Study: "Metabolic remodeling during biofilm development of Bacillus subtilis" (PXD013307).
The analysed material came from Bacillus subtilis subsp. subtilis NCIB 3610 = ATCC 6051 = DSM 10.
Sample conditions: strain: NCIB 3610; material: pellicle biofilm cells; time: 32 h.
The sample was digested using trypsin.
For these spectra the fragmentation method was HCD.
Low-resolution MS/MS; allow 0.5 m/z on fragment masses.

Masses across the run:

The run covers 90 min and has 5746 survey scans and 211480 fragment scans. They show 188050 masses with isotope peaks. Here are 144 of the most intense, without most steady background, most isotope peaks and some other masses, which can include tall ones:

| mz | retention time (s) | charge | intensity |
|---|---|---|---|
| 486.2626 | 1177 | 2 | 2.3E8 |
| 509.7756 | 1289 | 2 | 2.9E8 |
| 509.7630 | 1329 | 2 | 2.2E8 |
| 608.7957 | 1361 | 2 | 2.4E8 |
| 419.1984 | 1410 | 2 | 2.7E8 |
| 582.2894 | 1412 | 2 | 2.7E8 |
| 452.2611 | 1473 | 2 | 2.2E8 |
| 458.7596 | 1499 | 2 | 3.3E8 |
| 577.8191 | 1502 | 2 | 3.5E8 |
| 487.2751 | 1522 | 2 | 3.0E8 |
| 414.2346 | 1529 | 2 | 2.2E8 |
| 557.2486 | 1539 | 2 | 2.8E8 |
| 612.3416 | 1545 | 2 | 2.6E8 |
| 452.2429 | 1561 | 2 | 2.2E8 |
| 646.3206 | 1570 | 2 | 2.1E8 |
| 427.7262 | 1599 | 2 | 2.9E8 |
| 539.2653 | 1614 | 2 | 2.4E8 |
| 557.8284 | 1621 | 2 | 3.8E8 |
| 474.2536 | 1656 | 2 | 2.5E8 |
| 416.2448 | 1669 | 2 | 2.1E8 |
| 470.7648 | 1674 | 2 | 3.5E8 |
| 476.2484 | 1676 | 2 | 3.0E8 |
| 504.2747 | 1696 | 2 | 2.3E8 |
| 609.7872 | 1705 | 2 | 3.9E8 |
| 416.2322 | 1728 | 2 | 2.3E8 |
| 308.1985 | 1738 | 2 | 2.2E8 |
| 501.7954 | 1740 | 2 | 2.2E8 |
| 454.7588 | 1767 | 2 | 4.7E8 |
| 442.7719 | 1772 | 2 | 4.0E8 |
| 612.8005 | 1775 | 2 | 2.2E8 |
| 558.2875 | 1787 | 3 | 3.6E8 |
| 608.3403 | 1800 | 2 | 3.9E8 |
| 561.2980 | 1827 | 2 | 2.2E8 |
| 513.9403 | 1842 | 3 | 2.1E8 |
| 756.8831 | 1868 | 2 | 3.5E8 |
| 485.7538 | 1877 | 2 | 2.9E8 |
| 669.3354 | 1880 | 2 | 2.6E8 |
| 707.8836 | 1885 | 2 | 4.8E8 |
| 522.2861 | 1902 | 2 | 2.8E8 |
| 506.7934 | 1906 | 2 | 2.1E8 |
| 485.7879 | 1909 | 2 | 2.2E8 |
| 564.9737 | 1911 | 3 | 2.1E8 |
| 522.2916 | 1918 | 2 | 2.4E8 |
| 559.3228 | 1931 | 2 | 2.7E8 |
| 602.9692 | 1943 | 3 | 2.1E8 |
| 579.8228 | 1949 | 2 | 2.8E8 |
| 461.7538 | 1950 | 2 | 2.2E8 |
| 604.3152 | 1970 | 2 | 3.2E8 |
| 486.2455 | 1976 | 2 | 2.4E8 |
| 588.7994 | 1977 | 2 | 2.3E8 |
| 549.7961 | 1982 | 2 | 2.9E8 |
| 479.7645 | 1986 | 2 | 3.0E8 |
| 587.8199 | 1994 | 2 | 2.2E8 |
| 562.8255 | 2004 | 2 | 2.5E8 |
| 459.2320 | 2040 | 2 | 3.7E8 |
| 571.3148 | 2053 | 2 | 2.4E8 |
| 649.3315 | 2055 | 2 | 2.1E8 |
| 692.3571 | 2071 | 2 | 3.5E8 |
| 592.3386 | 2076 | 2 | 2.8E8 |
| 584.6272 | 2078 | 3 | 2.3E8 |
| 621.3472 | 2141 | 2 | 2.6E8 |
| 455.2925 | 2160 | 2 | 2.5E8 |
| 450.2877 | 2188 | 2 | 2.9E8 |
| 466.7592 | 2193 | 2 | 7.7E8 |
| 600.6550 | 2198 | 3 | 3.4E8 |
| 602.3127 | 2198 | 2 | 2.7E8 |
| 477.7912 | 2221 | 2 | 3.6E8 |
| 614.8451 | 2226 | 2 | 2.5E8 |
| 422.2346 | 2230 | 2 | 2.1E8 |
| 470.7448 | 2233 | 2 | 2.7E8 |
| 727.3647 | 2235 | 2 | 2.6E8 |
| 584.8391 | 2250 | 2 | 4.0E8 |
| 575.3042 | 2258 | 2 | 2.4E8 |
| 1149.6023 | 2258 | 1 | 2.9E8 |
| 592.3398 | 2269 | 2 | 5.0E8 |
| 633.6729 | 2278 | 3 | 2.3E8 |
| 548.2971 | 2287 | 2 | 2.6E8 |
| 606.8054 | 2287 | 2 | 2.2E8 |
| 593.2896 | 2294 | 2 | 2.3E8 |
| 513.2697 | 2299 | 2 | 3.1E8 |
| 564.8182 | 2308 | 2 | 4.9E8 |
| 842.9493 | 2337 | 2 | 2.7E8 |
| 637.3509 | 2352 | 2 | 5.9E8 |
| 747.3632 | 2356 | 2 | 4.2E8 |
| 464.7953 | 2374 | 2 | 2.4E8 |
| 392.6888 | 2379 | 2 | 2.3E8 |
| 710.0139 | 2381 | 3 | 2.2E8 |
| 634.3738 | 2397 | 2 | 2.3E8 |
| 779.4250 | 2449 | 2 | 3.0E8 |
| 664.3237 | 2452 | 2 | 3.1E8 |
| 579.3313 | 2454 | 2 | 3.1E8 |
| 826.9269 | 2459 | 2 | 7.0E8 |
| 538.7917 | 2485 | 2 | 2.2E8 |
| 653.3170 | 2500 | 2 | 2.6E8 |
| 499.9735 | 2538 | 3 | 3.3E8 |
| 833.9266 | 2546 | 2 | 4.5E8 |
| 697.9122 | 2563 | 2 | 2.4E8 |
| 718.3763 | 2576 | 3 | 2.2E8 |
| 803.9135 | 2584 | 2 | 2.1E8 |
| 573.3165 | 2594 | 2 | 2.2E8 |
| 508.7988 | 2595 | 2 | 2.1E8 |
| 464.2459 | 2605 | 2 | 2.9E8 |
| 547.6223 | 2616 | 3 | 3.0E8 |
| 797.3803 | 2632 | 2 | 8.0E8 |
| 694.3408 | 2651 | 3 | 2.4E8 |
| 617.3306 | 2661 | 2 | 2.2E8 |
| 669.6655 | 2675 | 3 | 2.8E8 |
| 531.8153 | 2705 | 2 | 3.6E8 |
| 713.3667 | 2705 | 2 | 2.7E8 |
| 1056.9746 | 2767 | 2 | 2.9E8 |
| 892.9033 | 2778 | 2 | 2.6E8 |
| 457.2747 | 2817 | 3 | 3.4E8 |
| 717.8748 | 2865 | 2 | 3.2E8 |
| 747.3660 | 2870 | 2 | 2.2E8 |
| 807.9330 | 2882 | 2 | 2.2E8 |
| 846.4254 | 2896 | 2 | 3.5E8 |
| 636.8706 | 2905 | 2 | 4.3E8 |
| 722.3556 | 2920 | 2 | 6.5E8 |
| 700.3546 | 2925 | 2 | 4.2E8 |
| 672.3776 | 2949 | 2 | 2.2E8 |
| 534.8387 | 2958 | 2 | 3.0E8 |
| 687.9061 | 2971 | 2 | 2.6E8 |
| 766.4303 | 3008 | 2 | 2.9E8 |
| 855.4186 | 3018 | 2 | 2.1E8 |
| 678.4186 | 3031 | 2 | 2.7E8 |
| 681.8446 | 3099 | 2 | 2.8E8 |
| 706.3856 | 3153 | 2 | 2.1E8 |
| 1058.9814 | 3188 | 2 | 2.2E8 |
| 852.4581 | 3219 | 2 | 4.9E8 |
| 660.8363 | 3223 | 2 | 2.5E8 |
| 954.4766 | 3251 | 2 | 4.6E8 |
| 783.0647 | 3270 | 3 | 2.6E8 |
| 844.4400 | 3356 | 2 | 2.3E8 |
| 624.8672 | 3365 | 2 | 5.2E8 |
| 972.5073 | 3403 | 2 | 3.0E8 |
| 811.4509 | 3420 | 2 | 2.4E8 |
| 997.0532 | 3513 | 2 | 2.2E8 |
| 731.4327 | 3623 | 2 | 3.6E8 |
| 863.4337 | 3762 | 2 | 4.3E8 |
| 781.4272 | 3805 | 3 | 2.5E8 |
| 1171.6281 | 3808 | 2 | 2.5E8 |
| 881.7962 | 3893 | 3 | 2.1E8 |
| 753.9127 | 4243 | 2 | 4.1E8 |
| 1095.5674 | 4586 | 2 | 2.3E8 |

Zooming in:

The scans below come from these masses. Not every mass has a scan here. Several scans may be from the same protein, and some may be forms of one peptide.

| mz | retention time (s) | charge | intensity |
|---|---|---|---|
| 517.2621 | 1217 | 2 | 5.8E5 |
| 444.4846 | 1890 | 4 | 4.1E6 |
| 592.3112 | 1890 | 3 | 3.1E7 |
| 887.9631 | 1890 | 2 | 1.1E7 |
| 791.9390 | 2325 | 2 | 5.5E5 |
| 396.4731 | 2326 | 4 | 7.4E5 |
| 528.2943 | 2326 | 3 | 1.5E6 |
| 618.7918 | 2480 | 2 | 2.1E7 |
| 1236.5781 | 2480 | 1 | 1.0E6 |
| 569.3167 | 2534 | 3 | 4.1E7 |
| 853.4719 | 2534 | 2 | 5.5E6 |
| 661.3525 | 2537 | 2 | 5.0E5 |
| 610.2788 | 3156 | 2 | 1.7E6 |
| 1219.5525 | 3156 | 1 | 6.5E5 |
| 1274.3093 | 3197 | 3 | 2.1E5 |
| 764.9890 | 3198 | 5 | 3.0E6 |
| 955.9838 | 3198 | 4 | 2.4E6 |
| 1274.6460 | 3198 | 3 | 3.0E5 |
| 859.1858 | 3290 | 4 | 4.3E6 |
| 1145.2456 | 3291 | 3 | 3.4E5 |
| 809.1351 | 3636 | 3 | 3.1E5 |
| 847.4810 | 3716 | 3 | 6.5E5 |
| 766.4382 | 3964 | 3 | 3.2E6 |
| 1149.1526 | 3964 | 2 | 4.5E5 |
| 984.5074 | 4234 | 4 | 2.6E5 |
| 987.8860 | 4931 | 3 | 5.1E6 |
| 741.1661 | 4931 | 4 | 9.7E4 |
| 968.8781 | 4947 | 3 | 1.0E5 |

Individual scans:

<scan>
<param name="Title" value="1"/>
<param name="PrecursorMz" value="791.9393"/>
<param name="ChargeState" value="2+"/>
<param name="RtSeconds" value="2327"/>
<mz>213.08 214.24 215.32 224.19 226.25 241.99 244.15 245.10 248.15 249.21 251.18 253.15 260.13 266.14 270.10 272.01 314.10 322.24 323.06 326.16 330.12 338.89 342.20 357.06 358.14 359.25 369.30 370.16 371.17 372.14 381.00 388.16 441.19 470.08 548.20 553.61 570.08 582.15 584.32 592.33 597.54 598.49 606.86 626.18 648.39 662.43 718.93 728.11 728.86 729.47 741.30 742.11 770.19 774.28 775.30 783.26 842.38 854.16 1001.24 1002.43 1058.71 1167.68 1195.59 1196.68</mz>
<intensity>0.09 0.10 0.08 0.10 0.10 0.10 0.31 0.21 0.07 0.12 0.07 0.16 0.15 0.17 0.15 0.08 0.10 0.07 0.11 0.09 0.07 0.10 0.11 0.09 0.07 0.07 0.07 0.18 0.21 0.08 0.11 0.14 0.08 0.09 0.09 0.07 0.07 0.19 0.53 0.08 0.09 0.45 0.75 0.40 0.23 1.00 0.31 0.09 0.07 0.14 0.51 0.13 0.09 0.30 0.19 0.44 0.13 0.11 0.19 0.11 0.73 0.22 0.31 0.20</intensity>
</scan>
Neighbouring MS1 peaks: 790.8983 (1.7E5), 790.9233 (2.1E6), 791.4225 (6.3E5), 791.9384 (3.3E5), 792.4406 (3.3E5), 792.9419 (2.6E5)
Peak annotations:
260.13 → y2
388.16 → y3
582.15 → y5
729.47 → y6
842.38 → y7
270.10 → b2
626.18 → b5
741.30 → b6
1058.71 → b9
1195.59 → b10
598.49 → b10(2+)
662.43 → b11(2+)
718.93 → b12(2+)
253.15 → b2-NH3
381.00 → b3-NH3
241.99 → a2 or y2-H2O
370.16 → a3 or y3-H2O
371.17 → y3-NH3 or b6(2+)
783.26 → prec-H2O(2+)
742.11 → b6 isotope
1196.68 → b10 isotope
Interpretation: LRQLDDIFGHQIK, confident

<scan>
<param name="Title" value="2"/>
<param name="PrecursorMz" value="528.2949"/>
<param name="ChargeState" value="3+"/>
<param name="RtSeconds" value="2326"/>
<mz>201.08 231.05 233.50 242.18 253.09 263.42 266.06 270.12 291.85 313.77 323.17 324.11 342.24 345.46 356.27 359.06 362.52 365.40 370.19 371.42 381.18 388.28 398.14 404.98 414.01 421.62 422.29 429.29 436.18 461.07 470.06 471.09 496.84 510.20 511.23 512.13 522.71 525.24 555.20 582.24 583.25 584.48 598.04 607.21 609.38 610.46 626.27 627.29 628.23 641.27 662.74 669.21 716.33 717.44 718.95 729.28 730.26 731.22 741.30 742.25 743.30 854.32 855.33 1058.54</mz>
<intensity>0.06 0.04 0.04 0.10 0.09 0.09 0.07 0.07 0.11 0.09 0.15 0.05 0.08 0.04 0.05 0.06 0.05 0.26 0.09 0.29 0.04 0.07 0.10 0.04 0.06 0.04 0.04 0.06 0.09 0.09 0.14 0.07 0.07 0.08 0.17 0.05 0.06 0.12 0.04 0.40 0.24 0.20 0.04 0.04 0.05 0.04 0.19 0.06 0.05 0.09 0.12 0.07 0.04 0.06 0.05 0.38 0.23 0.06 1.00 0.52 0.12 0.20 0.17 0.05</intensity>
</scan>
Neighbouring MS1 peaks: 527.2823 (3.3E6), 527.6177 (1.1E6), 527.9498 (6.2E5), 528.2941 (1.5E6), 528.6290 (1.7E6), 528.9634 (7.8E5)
The same neutral mass as scan 1, at another charge and at about the same time. The peaks in common include that scan's b5, b6, b9, b11(2+), b12(2+), y3, y5 and y6.
Peak annotations:
388.28 → y3
525.24 → y4
582.24 → y5
291.85 → y5(2+)
729.28 → y6
365.40 → y6(2+)
421.62 → y7(2+)
270.12 → b2
398.14 → b3
511.23 → b4
626.27 → b5
313.77 → b5(2+)
741.30 → b6
371.42 → b6(2+)
854.32 → b7
1058.54 → b9
662.74 → b11(2+)
718.95 → b12(2+)
253.09 → b2-NH3
381.18 → b3-NH3
242.18 → a2 or y2-H2O
370.19 → a3 or y3-H2O
512.13 → b4 isotope
627.29 → b5 isotope
742.25 → b6 isotope
Interpretation: LRQLDDIFGHQIK, confident

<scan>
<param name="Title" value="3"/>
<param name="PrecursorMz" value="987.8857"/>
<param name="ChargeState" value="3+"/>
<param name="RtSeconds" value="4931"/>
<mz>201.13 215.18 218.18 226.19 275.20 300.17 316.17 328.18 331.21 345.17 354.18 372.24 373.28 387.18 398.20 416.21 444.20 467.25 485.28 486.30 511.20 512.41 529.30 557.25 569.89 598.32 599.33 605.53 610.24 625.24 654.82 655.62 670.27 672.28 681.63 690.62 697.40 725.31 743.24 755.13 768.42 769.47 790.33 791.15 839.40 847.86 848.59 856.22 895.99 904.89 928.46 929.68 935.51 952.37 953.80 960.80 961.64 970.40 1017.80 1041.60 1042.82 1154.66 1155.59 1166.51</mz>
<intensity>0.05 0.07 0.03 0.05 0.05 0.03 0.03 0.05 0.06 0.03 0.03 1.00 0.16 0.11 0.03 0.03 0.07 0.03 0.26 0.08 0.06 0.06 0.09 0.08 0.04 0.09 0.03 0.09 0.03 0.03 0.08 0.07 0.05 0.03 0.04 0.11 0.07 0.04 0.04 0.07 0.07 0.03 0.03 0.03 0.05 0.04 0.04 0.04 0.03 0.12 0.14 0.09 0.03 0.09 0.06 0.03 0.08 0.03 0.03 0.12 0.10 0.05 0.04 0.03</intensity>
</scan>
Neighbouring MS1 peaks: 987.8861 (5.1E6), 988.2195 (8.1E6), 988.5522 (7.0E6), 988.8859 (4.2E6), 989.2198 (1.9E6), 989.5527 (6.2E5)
Peak annotations:
218.18 → y2
275.20 → y3
372.24 → y4
485.28 → y5
598.32 → y6
697.40 → y7
768.42 → y8
928.46 → y9
1041.60 → y10
1154.66 → y11
215.18 → b2
328.18 → b3
529.30 → b5
725.31 → b7
839.40 → b8
605.53 → b12(2+)
654.82 → b13(2+)
690.62 → b14(2+)
847.86 → b17(2+)
904.89 → b18(2+)
201.13 → y2-NH3
354.18 → y4-H2O
467.25 → y5-H2O
935.51 → b9-NH3
387.18 → a4
952.37 → b9 or b19-H2O(2+)
373.28 → y4 isotope
486.30 → y5 isotope
599.33 → y6 isotope
769.47 → y8 isotope
1155.59 → y11 isotope
Interpretation: TLISNPVNIADAVAEADLLIC(cam)AVLIPGAK, confident

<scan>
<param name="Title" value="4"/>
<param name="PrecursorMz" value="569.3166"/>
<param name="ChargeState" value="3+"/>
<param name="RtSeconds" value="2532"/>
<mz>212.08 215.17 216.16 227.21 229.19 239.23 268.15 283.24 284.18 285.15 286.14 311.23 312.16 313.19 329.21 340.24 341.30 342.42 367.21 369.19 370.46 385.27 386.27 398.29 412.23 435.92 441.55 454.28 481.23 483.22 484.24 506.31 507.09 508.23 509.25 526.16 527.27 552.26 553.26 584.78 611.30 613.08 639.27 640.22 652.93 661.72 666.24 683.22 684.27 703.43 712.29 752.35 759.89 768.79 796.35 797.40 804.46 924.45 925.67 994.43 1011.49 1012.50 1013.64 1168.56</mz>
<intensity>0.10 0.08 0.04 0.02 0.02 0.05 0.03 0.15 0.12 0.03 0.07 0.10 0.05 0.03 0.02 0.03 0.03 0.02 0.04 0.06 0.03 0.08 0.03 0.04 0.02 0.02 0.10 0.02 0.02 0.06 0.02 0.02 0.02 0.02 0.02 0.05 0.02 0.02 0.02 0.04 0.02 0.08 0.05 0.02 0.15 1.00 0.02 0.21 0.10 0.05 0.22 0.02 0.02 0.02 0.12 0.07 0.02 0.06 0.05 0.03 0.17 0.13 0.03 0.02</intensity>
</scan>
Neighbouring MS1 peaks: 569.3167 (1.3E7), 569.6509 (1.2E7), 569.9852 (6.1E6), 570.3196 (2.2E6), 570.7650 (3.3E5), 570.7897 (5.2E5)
Peak annotations:
369.19 → y3
483.22 → y4
683.22 → y6
796.35 → y7
924.45 → y8
1011.49 → y9
506.31 → y9(2+)
661.72 → y13(2+)
441.55 → y13(3+)
712.29 → y14(2+)
385.27 → b4
552.26 → y5-H2O
553.26 → y5-NH3
994.43 → y9-NH3
367.21 → b4-H2O
386.27 → b4 isotope
484.24 → y4 isotope
684.27 → y6 isotope
797.40 → y7 isotope
1012.50 → y9 isotope
Interpretation: VALTPGGVSQLISNGHR, confident

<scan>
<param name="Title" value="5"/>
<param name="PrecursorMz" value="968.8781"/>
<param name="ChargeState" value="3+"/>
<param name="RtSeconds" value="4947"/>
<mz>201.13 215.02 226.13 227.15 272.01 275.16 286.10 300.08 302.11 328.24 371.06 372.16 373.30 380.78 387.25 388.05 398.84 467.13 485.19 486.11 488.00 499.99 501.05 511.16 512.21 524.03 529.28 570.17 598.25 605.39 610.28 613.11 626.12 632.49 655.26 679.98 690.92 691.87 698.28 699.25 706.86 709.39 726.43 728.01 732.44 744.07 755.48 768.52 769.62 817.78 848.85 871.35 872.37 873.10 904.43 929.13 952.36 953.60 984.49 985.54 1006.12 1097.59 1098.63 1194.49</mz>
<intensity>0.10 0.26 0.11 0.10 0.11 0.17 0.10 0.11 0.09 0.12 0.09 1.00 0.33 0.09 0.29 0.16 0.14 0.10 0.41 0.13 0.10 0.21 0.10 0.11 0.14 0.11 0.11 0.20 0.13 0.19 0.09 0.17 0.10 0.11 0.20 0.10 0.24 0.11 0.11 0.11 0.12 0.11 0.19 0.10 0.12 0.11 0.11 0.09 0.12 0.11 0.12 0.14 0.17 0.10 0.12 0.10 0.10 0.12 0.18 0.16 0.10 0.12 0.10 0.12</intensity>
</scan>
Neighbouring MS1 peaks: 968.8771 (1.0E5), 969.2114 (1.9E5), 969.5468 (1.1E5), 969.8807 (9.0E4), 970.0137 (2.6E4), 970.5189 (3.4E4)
Against scan 3, this peptide measures about 57.02 Da lighter. The peaks in common include scan 3's b3, b5, b18(2+), y3, y4, y5, y6 and y8. Moved by the same mass: that scan's y9 to 871.35, y10 to 984.49, y11 to 1097.59.
Peak annotations:
275.16 → y3
372.16 → y4
485.19 → y5
598.25 → y6
768.52 → y8
871.35 → y9
984.49 → y10
1097.59 → y11
848.85 → y17(2+)
215.02 → b2
328.24 → b3
529.28 → b5
904.43 → b18(2+)
511.16 → b5-H2O
300.08 → a3
512.21 → b5-NH3 or b10(2+)
373.30 → y4 isotope
486.11 → y5 isotope
1098.63 → y11 isotope
Interpretation: TLISNPVNIADAVAEADLLICAVLIPGAK, confident

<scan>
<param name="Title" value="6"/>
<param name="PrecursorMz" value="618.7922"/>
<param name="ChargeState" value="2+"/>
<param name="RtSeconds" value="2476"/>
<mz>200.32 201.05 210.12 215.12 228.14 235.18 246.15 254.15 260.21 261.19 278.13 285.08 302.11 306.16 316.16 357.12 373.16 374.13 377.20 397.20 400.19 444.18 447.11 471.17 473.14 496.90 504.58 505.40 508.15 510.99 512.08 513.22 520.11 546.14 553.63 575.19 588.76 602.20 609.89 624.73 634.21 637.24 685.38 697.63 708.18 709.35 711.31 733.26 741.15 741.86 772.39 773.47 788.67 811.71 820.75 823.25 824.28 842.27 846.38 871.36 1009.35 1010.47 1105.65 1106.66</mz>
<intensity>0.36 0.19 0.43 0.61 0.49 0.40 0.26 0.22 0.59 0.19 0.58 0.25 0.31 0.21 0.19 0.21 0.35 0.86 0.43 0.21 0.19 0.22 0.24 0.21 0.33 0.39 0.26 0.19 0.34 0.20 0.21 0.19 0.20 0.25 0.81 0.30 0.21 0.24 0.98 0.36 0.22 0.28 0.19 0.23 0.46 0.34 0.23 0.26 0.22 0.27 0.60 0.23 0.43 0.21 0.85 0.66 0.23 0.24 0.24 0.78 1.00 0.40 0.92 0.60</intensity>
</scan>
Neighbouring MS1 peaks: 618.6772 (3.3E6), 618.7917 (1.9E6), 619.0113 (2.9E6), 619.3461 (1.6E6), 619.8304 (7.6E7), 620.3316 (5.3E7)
Peak annotations:
278.13 → y2
377.20 → y3
508.15 → y4
637.24 → y5
708.18 → y6
823.25 → y7
1009.35 → y8
228.14 → b2
210.12 → b2-H2O
397.20 → b3-NH3
510.99 → b4-H2O
512.08 → b4-NH3
711.31 → b6-H2O
842.27 → b7-H2O
609.89 → prec-H2O(2+)
824.28 → y7 isotope
1010.47 → y8 isotope
Interpretation: QVWDAEMVMK, confident

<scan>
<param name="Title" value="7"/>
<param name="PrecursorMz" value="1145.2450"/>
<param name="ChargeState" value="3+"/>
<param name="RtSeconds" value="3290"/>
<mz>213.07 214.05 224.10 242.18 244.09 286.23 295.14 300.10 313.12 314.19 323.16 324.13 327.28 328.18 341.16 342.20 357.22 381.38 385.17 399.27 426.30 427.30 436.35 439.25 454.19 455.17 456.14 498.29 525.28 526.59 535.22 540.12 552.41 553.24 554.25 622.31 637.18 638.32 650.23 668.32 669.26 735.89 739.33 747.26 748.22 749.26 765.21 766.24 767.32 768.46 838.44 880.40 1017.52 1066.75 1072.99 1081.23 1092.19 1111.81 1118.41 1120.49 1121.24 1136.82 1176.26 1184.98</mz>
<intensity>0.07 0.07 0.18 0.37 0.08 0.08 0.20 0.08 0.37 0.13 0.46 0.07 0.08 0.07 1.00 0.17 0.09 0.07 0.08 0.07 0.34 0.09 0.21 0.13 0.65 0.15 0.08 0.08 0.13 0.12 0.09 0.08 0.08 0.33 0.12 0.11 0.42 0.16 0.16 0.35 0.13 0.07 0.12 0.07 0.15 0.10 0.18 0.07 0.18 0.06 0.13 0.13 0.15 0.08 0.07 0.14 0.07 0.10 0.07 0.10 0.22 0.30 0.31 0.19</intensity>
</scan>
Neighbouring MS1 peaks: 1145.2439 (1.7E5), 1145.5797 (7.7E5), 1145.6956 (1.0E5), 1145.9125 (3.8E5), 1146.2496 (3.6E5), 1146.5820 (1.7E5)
Peak annotations:
439.25 → y3
540.12 → y4
637.18 → y5
765.21 → y6
880.40 → y7
1017.52 → y8
1118.41 → y9
1092.19 → y19(2+)
1120.49 → y20(2+)
1184.98 → y21(2+)
242.18 → b3
341.16 → b4
454.19 → b5
553.24 → b6
668.32 → b7
767.32 → b8
838.44 → b9
748.22 → y6-NH3
224.10 → b3-H2O
323.16 → b4-H2O
535.22 → b6-H2O
650.23 → b7-H2O
214.05 → a3
313.12 → a4
525.28 → a6
739.33 → a8
455.17 → b5 isotope
554.25 → b6 isotope
638.32 → y5 isotope
669.26 → b7 isotope
766.24 → y6 isotope
768.46 → b8 isotope
Interpretation: PGSVIVDVAIDQGGIVETVDHITTHDQPTYEK, confident

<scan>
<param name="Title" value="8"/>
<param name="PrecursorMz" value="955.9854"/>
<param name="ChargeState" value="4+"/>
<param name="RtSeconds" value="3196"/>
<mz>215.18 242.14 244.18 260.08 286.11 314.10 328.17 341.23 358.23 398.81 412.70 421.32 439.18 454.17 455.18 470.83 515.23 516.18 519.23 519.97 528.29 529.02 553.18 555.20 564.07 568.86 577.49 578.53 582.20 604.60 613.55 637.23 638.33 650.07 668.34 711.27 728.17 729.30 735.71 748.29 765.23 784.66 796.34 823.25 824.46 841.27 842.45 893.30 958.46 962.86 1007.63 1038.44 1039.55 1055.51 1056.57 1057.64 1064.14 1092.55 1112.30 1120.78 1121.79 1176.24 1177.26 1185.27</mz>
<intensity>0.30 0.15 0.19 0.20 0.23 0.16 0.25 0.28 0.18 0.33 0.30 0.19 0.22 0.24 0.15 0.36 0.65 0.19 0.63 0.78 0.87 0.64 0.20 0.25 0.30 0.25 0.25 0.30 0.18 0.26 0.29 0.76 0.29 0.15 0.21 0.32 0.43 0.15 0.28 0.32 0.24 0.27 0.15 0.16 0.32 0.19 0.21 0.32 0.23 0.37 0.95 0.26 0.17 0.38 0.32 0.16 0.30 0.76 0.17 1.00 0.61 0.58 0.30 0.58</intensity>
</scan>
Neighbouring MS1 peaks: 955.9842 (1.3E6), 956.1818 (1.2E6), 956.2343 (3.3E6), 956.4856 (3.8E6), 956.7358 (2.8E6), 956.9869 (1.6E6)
Compared with scan 7, the neutral mass is about 387.20 Da heavier. The peaks in common include scan 7's y3, y5, y6 and y20(2+). Moved by the same mass: that scan's b4 to 728.17 (b7 here), b5 to 841.27 (b8 here), b7 to 1055.51 (b10 here).
Peak annotations:
439.18 → y3
637.23 → y5
765.23 → y6
842.45 → y14(2+)
1120.78 → y20(2+)
260.08 → b2
728.17 → b7
841.27 → b8
421.32 → b8(2+)
470.83 → b9(2+)
1055.51 → b10
528.29 → b10(2+)
613.55 → b12(2+)
1038.44 → b10-NH3
638.33 → y5 isotope
729.30 → b7 isotope
1039.55 → b10-NH3 isotope
1056.57 → b10 isotope
Interpretation: QMKPGSVIVDVAIDQGGIVETVDHITTHDQPTYEK, fairly confident

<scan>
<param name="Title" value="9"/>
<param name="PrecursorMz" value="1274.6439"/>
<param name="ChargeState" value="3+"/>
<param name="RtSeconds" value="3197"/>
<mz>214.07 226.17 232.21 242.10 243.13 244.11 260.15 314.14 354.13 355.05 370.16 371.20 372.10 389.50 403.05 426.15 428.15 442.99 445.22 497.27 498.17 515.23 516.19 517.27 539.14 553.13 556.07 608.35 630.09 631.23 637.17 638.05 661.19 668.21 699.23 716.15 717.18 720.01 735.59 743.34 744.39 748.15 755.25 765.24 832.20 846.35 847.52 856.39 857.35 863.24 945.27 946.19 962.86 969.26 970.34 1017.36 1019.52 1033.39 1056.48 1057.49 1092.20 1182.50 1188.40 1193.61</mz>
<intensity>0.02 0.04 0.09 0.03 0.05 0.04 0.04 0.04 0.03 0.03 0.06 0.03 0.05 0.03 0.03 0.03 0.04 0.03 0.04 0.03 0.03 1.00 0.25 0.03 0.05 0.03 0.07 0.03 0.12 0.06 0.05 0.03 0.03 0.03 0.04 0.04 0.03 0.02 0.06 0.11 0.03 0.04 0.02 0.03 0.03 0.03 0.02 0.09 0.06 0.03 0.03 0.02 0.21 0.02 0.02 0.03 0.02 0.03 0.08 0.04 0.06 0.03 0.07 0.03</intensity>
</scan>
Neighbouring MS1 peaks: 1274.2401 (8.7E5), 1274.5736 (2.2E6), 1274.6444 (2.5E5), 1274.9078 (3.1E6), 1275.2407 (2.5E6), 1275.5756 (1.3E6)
Peak annotations:
637.17 → y5
765.24 → y6
1017.36 → y8
1092.20 → y19(2+)
260.15 → b2
242.10 → b2-H2O
370.16 → b3-H2O
232.21 → a2
638.05 → y5 isotope
Interpretation: QMKPGSVIVDVAIDQGGIVETVDHITTHDQPTYEK isolated at M+1, tentative

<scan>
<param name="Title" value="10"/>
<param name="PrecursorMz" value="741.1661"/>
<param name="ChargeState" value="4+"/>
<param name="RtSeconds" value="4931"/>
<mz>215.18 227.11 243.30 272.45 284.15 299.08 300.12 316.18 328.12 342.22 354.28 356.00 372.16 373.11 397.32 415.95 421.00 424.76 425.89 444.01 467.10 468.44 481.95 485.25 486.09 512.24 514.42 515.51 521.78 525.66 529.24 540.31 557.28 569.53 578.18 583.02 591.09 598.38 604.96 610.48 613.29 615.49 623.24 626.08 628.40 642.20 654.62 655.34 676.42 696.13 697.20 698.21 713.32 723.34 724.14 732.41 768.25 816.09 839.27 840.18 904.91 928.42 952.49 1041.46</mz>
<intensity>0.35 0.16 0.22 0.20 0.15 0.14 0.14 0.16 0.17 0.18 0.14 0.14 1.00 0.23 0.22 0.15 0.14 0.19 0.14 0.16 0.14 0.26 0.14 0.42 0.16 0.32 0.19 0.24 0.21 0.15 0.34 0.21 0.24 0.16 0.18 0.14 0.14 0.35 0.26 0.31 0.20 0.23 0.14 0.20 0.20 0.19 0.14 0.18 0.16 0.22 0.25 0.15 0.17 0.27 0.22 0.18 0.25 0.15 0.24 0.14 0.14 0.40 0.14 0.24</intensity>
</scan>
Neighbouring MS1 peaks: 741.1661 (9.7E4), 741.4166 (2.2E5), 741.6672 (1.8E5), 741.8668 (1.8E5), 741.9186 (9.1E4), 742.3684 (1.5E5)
The same neutral mass as scan 3, at another charge and at about the same time. Recurring here: scan 3's b3, b5, y4, y5, y6, y8, y9 and y10.
Peak annotations:
372.16 → y4
485.25 → y5
243.30 → y5(2+)
598.38 → y6
768.25 → y8
928.42 → y9
1041.46 → y10
215.18 → b2
328.12 → b3
529.24 → b5
952.49 → b9
512.24 → b5-NH3 or b10(2+)
373.11 → y4 isotope
486.09 → y5 isotope
Interpretation: TLISNPVNIADAVAEADLLIC(cam)AVLIPGAK, confident

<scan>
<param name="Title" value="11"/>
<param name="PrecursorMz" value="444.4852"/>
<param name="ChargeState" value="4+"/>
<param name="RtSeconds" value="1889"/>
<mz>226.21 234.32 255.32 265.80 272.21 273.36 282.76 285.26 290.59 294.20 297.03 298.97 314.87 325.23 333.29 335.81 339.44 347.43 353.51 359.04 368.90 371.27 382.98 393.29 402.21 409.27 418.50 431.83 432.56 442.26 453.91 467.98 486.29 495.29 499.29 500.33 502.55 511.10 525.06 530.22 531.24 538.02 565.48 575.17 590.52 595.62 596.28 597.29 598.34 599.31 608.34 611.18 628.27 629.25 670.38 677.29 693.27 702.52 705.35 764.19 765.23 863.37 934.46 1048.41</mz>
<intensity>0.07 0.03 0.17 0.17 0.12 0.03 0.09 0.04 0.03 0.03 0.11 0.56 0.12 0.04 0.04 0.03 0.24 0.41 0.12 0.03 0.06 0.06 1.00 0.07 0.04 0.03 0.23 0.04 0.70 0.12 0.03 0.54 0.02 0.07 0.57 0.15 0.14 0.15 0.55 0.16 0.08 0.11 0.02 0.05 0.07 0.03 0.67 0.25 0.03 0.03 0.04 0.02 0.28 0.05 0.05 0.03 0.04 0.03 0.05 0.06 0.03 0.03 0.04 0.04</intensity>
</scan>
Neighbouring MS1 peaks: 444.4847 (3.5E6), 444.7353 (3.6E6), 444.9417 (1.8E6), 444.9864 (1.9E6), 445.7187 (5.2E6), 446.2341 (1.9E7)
Peak annotations:
272.21 → y2
371.27 → y3
442.26 → y4
499.29 → y5
596.28 → y6
298.97 → y6(2+)
294.20 → b3
393.29 → b4
530.22 → b5
265.80 → b5(2+)
693.27 → b6
347.43 → b6(2+)
382.98 → b7(2+)
863.37 → b8
432.56 → b8(2+)
934.46 → b9
467.98 → b9(2+)
525.06 → b10(2+)
590.52 → b11(2+)
500.33 → y5 isotope
597.29 → y6 isotope
Interpretation: HGVVHYAVANMPGAVPR, confident

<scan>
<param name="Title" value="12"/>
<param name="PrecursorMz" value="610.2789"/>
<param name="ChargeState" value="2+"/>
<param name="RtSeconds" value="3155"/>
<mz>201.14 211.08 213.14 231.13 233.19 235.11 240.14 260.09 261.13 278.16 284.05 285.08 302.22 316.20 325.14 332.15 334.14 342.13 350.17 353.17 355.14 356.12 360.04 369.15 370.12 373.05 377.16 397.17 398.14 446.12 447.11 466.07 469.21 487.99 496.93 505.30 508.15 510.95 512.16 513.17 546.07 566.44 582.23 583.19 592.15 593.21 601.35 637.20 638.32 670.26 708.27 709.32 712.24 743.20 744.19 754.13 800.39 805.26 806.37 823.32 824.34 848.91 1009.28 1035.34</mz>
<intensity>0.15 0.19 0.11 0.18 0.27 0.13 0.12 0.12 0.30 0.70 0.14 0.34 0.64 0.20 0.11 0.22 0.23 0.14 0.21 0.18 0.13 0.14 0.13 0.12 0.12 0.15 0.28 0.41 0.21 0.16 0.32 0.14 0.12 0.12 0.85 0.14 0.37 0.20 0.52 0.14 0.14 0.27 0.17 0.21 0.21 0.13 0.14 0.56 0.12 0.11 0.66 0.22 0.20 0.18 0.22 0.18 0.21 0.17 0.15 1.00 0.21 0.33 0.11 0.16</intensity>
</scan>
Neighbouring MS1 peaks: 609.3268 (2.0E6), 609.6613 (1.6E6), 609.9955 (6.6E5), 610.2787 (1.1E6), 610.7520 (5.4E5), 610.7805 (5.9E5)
Compared with scan 6, the neutral mass is about 17.03 Da lighter. Shared peaks include scan 6's y2, y3, y4, y5, y6, y7 and y8. Shifted by that mass: scan 6's b2 to 211.08.
Peak annotations:
278.16 → y2
377.16 → y3
508.15 → y4
637.20 → y5
708.27 → y6
823.32 → y7
1009.28 → y8
505.30 → y8(2+)
211.08 → b2
397.17 → b3
512.16 → b4
583.19 → b5
712.24 → b6
260.09 → y2-H2O
805.26 → y7-H2O
369.15 → a3
601.35 → prec-H2O(2+)
513.17 → b4 isotope
638.32 → y5 isotope
709.32 → y6 isotope
824.34 → y7 isotope
Interpretation: (pyro)-QVWDAEMVMK, confident

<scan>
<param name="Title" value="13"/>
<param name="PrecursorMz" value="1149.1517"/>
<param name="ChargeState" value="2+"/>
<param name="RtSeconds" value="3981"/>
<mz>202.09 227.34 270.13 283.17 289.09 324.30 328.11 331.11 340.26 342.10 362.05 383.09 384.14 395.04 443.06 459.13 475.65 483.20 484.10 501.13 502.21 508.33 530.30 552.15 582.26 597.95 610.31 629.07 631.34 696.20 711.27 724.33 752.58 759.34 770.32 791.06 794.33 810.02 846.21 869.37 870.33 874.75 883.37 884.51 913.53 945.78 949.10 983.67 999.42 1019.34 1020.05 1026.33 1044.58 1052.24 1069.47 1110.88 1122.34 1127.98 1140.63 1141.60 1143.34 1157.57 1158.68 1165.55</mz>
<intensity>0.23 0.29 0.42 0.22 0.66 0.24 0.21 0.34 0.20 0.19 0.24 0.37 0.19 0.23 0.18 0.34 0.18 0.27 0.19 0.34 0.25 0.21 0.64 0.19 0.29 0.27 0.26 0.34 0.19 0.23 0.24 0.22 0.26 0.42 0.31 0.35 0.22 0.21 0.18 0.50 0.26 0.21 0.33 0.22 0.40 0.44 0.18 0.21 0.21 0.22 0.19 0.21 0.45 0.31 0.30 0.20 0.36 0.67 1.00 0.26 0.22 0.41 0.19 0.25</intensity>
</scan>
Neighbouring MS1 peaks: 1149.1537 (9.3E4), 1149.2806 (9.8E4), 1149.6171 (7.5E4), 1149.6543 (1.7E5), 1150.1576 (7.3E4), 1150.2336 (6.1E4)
Peak annotations:
331.11 → y3
459.13 → y4
869.37 → y8
1069.47 → y10
1140.63 → y11
752.58 → y14(2+)
270.13 → b3
383.09 → b4
631.34 → b6
794.33 → b7
1044.58 → b9
1157.57 → b10
530.30 → y5 or b5
870.33 → y8 isotope
1141.60 → y11 isotope
1158.68 → b10 isotope
Interpretation: GLVLFTYLHLAAEPELAQALK, confident

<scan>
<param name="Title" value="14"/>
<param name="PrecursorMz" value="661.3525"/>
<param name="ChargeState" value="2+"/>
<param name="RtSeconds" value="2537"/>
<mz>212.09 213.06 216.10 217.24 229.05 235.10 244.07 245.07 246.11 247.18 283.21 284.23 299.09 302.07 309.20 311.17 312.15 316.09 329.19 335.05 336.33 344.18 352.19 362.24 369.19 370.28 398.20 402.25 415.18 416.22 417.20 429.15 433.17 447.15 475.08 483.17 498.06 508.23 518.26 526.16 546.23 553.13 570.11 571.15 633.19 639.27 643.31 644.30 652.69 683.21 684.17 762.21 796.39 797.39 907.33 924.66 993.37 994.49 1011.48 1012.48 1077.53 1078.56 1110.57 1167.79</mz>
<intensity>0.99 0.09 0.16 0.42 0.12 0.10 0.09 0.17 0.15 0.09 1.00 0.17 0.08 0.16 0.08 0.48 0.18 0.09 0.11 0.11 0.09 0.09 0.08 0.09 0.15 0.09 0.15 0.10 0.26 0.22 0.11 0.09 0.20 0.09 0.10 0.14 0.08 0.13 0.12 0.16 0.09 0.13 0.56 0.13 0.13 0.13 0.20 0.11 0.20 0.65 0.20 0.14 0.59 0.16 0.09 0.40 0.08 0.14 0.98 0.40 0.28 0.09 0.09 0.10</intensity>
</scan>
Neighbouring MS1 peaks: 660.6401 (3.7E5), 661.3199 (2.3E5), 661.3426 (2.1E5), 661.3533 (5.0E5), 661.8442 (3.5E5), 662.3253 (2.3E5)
Relative to scan 4, the neutral mass is about 384.24 Da lighter. Recurring here: scan 4's y3, y4, y6, y7, y8 and y9.
Peak annotations:
312.15 → y2
369.19 → y3
483.17 → y4
570.11 → y5
683.21 → y6
796.39 → y7
924.66 → y8
1011.48 → y9
1110.57 → y10
212.09 → b3
311.17 → b4
398.20 → b5
526.16 → b6
639.27 → b7
994.49 → y9-NH3
508.23 → b6-H2O
283.21 → a4
571.15 → y5 isotope
684.17 → y6 isotope
797.39 → y7 isotope
1012.48 → y9 isotope
Interpretation: PGGVSQLISNGHR, confident

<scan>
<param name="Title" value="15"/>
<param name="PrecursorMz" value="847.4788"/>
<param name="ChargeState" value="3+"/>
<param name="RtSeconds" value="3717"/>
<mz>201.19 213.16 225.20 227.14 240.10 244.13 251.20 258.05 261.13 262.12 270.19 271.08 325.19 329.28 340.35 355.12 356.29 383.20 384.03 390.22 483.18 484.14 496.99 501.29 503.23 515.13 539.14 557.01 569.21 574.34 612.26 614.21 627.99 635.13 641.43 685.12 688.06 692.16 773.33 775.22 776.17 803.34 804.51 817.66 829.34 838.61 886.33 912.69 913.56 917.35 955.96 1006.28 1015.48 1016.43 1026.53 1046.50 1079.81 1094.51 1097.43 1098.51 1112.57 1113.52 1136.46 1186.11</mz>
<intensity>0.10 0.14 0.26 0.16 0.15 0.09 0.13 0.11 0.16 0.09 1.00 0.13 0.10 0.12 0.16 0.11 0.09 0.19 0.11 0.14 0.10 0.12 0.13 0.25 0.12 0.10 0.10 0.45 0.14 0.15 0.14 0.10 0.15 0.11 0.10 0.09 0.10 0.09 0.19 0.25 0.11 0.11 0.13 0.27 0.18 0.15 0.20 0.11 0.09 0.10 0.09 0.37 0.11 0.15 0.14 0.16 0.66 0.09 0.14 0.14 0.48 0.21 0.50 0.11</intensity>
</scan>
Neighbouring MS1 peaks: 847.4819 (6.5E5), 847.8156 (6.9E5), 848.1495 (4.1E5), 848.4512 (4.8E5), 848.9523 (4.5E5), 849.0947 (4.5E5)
Against scan 13, this peptide measures about 243.13 Da heavier. Recurring here: that scan's b3 and b4. Moved by the same mass: scan 13's y3 to 574.34 (y5 here), y8 to 1112.57 (y10 here).
Peak annotations:
390.22 → y3
503.23 → y4
574.34 → y5
773.33 → y7
886.33 → y8
1015.48 → y9
1112.57 → y10
557.01 → y10(2+)
817.66 → y15(2+)
955.96 → y17(2+)
1006.28 → y18(2+)
1079.81 → y19(2+)
1136.46 → y20(2+)
270.19 → b3
383.20 → b4
244.13 → y2-H2O
1094.51 → y10-H2O
1026.53 → b9-H2O
641.43 → b12-H2O(2+)
1113.52 → y10 isotope
Interpretation: GLVLFTYLHLAAEPELAQALKDK, confident

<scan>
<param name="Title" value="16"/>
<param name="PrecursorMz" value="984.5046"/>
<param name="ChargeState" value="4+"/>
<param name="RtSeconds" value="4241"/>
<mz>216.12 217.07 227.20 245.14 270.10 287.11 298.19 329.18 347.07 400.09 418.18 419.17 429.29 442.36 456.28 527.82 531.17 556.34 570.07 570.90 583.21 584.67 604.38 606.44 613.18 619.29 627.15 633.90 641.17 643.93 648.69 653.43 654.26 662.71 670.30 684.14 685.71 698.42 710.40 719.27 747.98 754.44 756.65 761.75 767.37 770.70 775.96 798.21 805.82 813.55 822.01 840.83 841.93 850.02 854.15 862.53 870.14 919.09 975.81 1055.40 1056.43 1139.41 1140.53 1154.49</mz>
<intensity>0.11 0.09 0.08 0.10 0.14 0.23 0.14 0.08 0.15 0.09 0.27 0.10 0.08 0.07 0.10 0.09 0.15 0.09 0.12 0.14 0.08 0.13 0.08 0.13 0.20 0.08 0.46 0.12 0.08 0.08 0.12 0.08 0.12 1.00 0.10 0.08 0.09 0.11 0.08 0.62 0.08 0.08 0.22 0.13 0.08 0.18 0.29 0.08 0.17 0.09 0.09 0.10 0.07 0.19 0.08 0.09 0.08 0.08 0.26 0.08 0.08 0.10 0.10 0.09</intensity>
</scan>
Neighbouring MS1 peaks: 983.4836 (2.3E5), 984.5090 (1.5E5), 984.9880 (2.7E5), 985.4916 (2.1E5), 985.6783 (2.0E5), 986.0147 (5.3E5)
Peak annotations: no assignments
Interpretation: no reliable match

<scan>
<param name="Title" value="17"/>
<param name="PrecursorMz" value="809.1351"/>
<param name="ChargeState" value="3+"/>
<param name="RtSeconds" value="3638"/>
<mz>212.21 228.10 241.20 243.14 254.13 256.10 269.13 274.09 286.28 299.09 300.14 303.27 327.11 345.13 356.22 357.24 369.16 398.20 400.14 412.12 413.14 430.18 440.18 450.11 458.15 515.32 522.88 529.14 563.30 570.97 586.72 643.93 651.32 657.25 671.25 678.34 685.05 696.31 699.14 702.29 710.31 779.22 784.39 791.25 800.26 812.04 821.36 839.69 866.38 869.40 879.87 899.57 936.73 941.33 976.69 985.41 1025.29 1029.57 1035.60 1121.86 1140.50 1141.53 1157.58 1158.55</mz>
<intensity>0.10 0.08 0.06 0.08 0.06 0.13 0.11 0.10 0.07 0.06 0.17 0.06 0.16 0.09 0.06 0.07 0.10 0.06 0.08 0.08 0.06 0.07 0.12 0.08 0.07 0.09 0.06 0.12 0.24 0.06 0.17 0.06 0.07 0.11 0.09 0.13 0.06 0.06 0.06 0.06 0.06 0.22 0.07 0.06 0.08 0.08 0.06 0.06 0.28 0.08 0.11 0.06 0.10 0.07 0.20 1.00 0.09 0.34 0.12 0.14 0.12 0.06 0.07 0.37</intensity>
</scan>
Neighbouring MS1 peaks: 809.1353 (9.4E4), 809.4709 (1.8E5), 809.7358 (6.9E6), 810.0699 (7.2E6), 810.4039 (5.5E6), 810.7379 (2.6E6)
Peak annotations:
869.40 → y8
570.97 → y11(2+)
299.09 → b3
398.20 → b4
256.10 → b5(2+)
1035.60 → b9
586.72 → b10(2+)
779.22 → b14(2+)
243.14 → y2-NH3
1140.50 → y11 or b21(2+)
Interpretation: KGLVLFTYLHLAAEPELAQALK, fairly confident

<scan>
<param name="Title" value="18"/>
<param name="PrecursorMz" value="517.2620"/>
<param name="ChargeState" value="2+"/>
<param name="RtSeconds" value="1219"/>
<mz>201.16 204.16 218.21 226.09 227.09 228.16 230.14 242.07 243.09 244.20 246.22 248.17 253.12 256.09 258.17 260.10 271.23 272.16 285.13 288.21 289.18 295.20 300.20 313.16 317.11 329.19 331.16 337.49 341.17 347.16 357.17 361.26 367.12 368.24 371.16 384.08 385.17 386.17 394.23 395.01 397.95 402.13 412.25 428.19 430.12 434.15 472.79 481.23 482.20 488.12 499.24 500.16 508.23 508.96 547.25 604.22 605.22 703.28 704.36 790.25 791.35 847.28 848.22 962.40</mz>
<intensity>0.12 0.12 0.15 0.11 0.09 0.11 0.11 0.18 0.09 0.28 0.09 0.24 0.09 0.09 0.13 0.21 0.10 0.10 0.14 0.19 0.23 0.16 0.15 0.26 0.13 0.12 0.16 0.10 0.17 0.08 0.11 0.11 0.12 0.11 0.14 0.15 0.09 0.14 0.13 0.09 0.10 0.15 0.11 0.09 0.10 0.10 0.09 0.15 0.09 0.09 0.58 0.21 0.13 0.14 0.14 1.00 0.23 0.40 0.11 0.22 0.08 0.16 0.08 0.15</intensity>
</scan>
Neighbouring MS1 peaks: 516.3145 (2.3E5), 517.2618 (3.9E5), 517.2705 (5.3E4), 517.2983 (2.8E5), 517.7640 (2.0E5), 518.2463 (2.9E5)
Peak annotations:
260.10 → y2
317.11 → y3
430.12 → y4
703.28 → y7
790.25 → y8
331.16 → b3
547.25 → b5
604.22 → b6
242.07 → y2-H2O
412.25 → y4-H2O
226.09 → b2-H2O
313.16 → b3-H2O
244.20 → b2 or y5(2+)
508.23 → prec-H2O(2+)
605.22 → b6 isotope
704.36 → y7 isotope
791.35 → y8 isotope
Interpretation: NESSEGLGLK, confident

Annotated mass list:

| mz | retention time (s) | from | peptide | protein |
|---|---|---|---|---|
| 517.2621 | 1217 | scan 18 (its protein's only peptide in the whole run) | NESSEGLGLK | ybdK (rests on one peptide) |
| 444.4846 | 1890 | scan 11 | HGVVHYAVANMPGAVPR | ald |
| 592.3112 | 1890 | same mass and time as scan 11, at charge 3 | HGVVHYAVANMPGAVPR | ald |
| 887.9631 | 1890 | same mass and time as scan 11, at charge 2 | HGVVHYAVANMPGAVPR | ald |
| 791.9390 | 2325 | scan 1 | LRQLDDIFGHQIK | ald |
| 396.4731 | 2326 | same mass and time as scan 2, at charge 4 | LRQLDDIFGHQIK | ald |
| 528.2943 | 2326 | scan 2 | LRQLDDIFGHQIK | ald |
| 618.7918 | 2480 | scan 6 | QVWDAEMVMK | ald |
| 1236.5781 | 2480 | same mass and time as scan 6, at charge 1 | QVWDAEMVMK | ald |
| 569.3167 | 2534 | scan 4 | VALTPGGVSQLISNGHR | ald |
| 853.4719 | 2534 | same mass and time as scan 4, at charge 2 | VALTPGGVSQLISNGHR | ald |
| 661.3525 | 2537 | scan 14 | PGGVSQLISNGHR | ald |
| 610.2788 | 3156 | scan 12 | (pyro)-QVWDAEMVMK | ald |
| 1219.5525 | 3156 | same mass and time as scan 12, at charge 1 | (pyro)-QVWDAEMVMK | ald |
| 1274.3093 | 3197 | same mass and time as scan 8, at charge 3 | QMKPGSVIVDVAIDQGGIVETVDHITTHDQPTYEK | ald |
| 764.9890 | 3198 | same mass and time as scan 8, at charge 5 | QMKPGSVIVDVAIDQGGIVETVDHITTHDQPTYEK | ald |
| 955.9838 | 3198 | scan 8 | QMKPGSVIVDVAIDQGGIVETVDHITTHDQPTYEK | ald |
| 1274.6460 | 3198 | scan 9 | QMKPGSVIVDVAIDQGGIVETVDHITTHDQPTYEK isolated at M+1 (uncertain) | ald, if the peptide is right |
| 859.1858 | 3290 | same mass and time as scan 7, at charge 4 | PGSVIVDVAIDQGGIVETVDHITTHDQPTYEK | ald |
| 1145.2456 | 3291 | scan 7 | PGSVIVDVAIDQGGIVETVDHITTHDQPTYEK | ald |
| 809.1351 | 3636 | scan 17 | KGLVLFTYLHLAAEPELAQALK | ald |
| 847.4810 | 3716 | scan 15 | GLVLFTYLHLAAEPELAQALKDK | ald |
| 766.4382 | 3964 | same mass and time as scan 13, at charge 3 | GLVLFTYLHLAAEPELAQALK | ald |
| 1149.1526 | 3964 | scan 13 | GLVLFTYLHLAAEPELAQALK | ald |
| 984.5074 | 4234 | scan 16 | no label | - |
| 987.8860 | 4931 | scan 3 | TLISNPVNIADAVAEADLLIC(cam)AVLIPGAK | ald |
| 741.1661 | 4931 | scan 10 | TLISNPVNIADAVAEADLLIC(cam)AVLIPGAK | ald |
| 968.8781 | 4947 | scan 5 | TLISNPVNIADAVAEADLLICAVLIPGAK | ald |

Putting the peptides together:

- Scans 1, 2, 3, 4, 5, 6, 7, 8, 10, 11, 12, 13, 14, 15 and 17: 11 peptides of Alanine dehydrogenase (ald, Q08352). These scans cover residues 16-32, 63-72, 86-109, 202-243 and 255-306 of its 378 residues. Scan 9 may belong here too.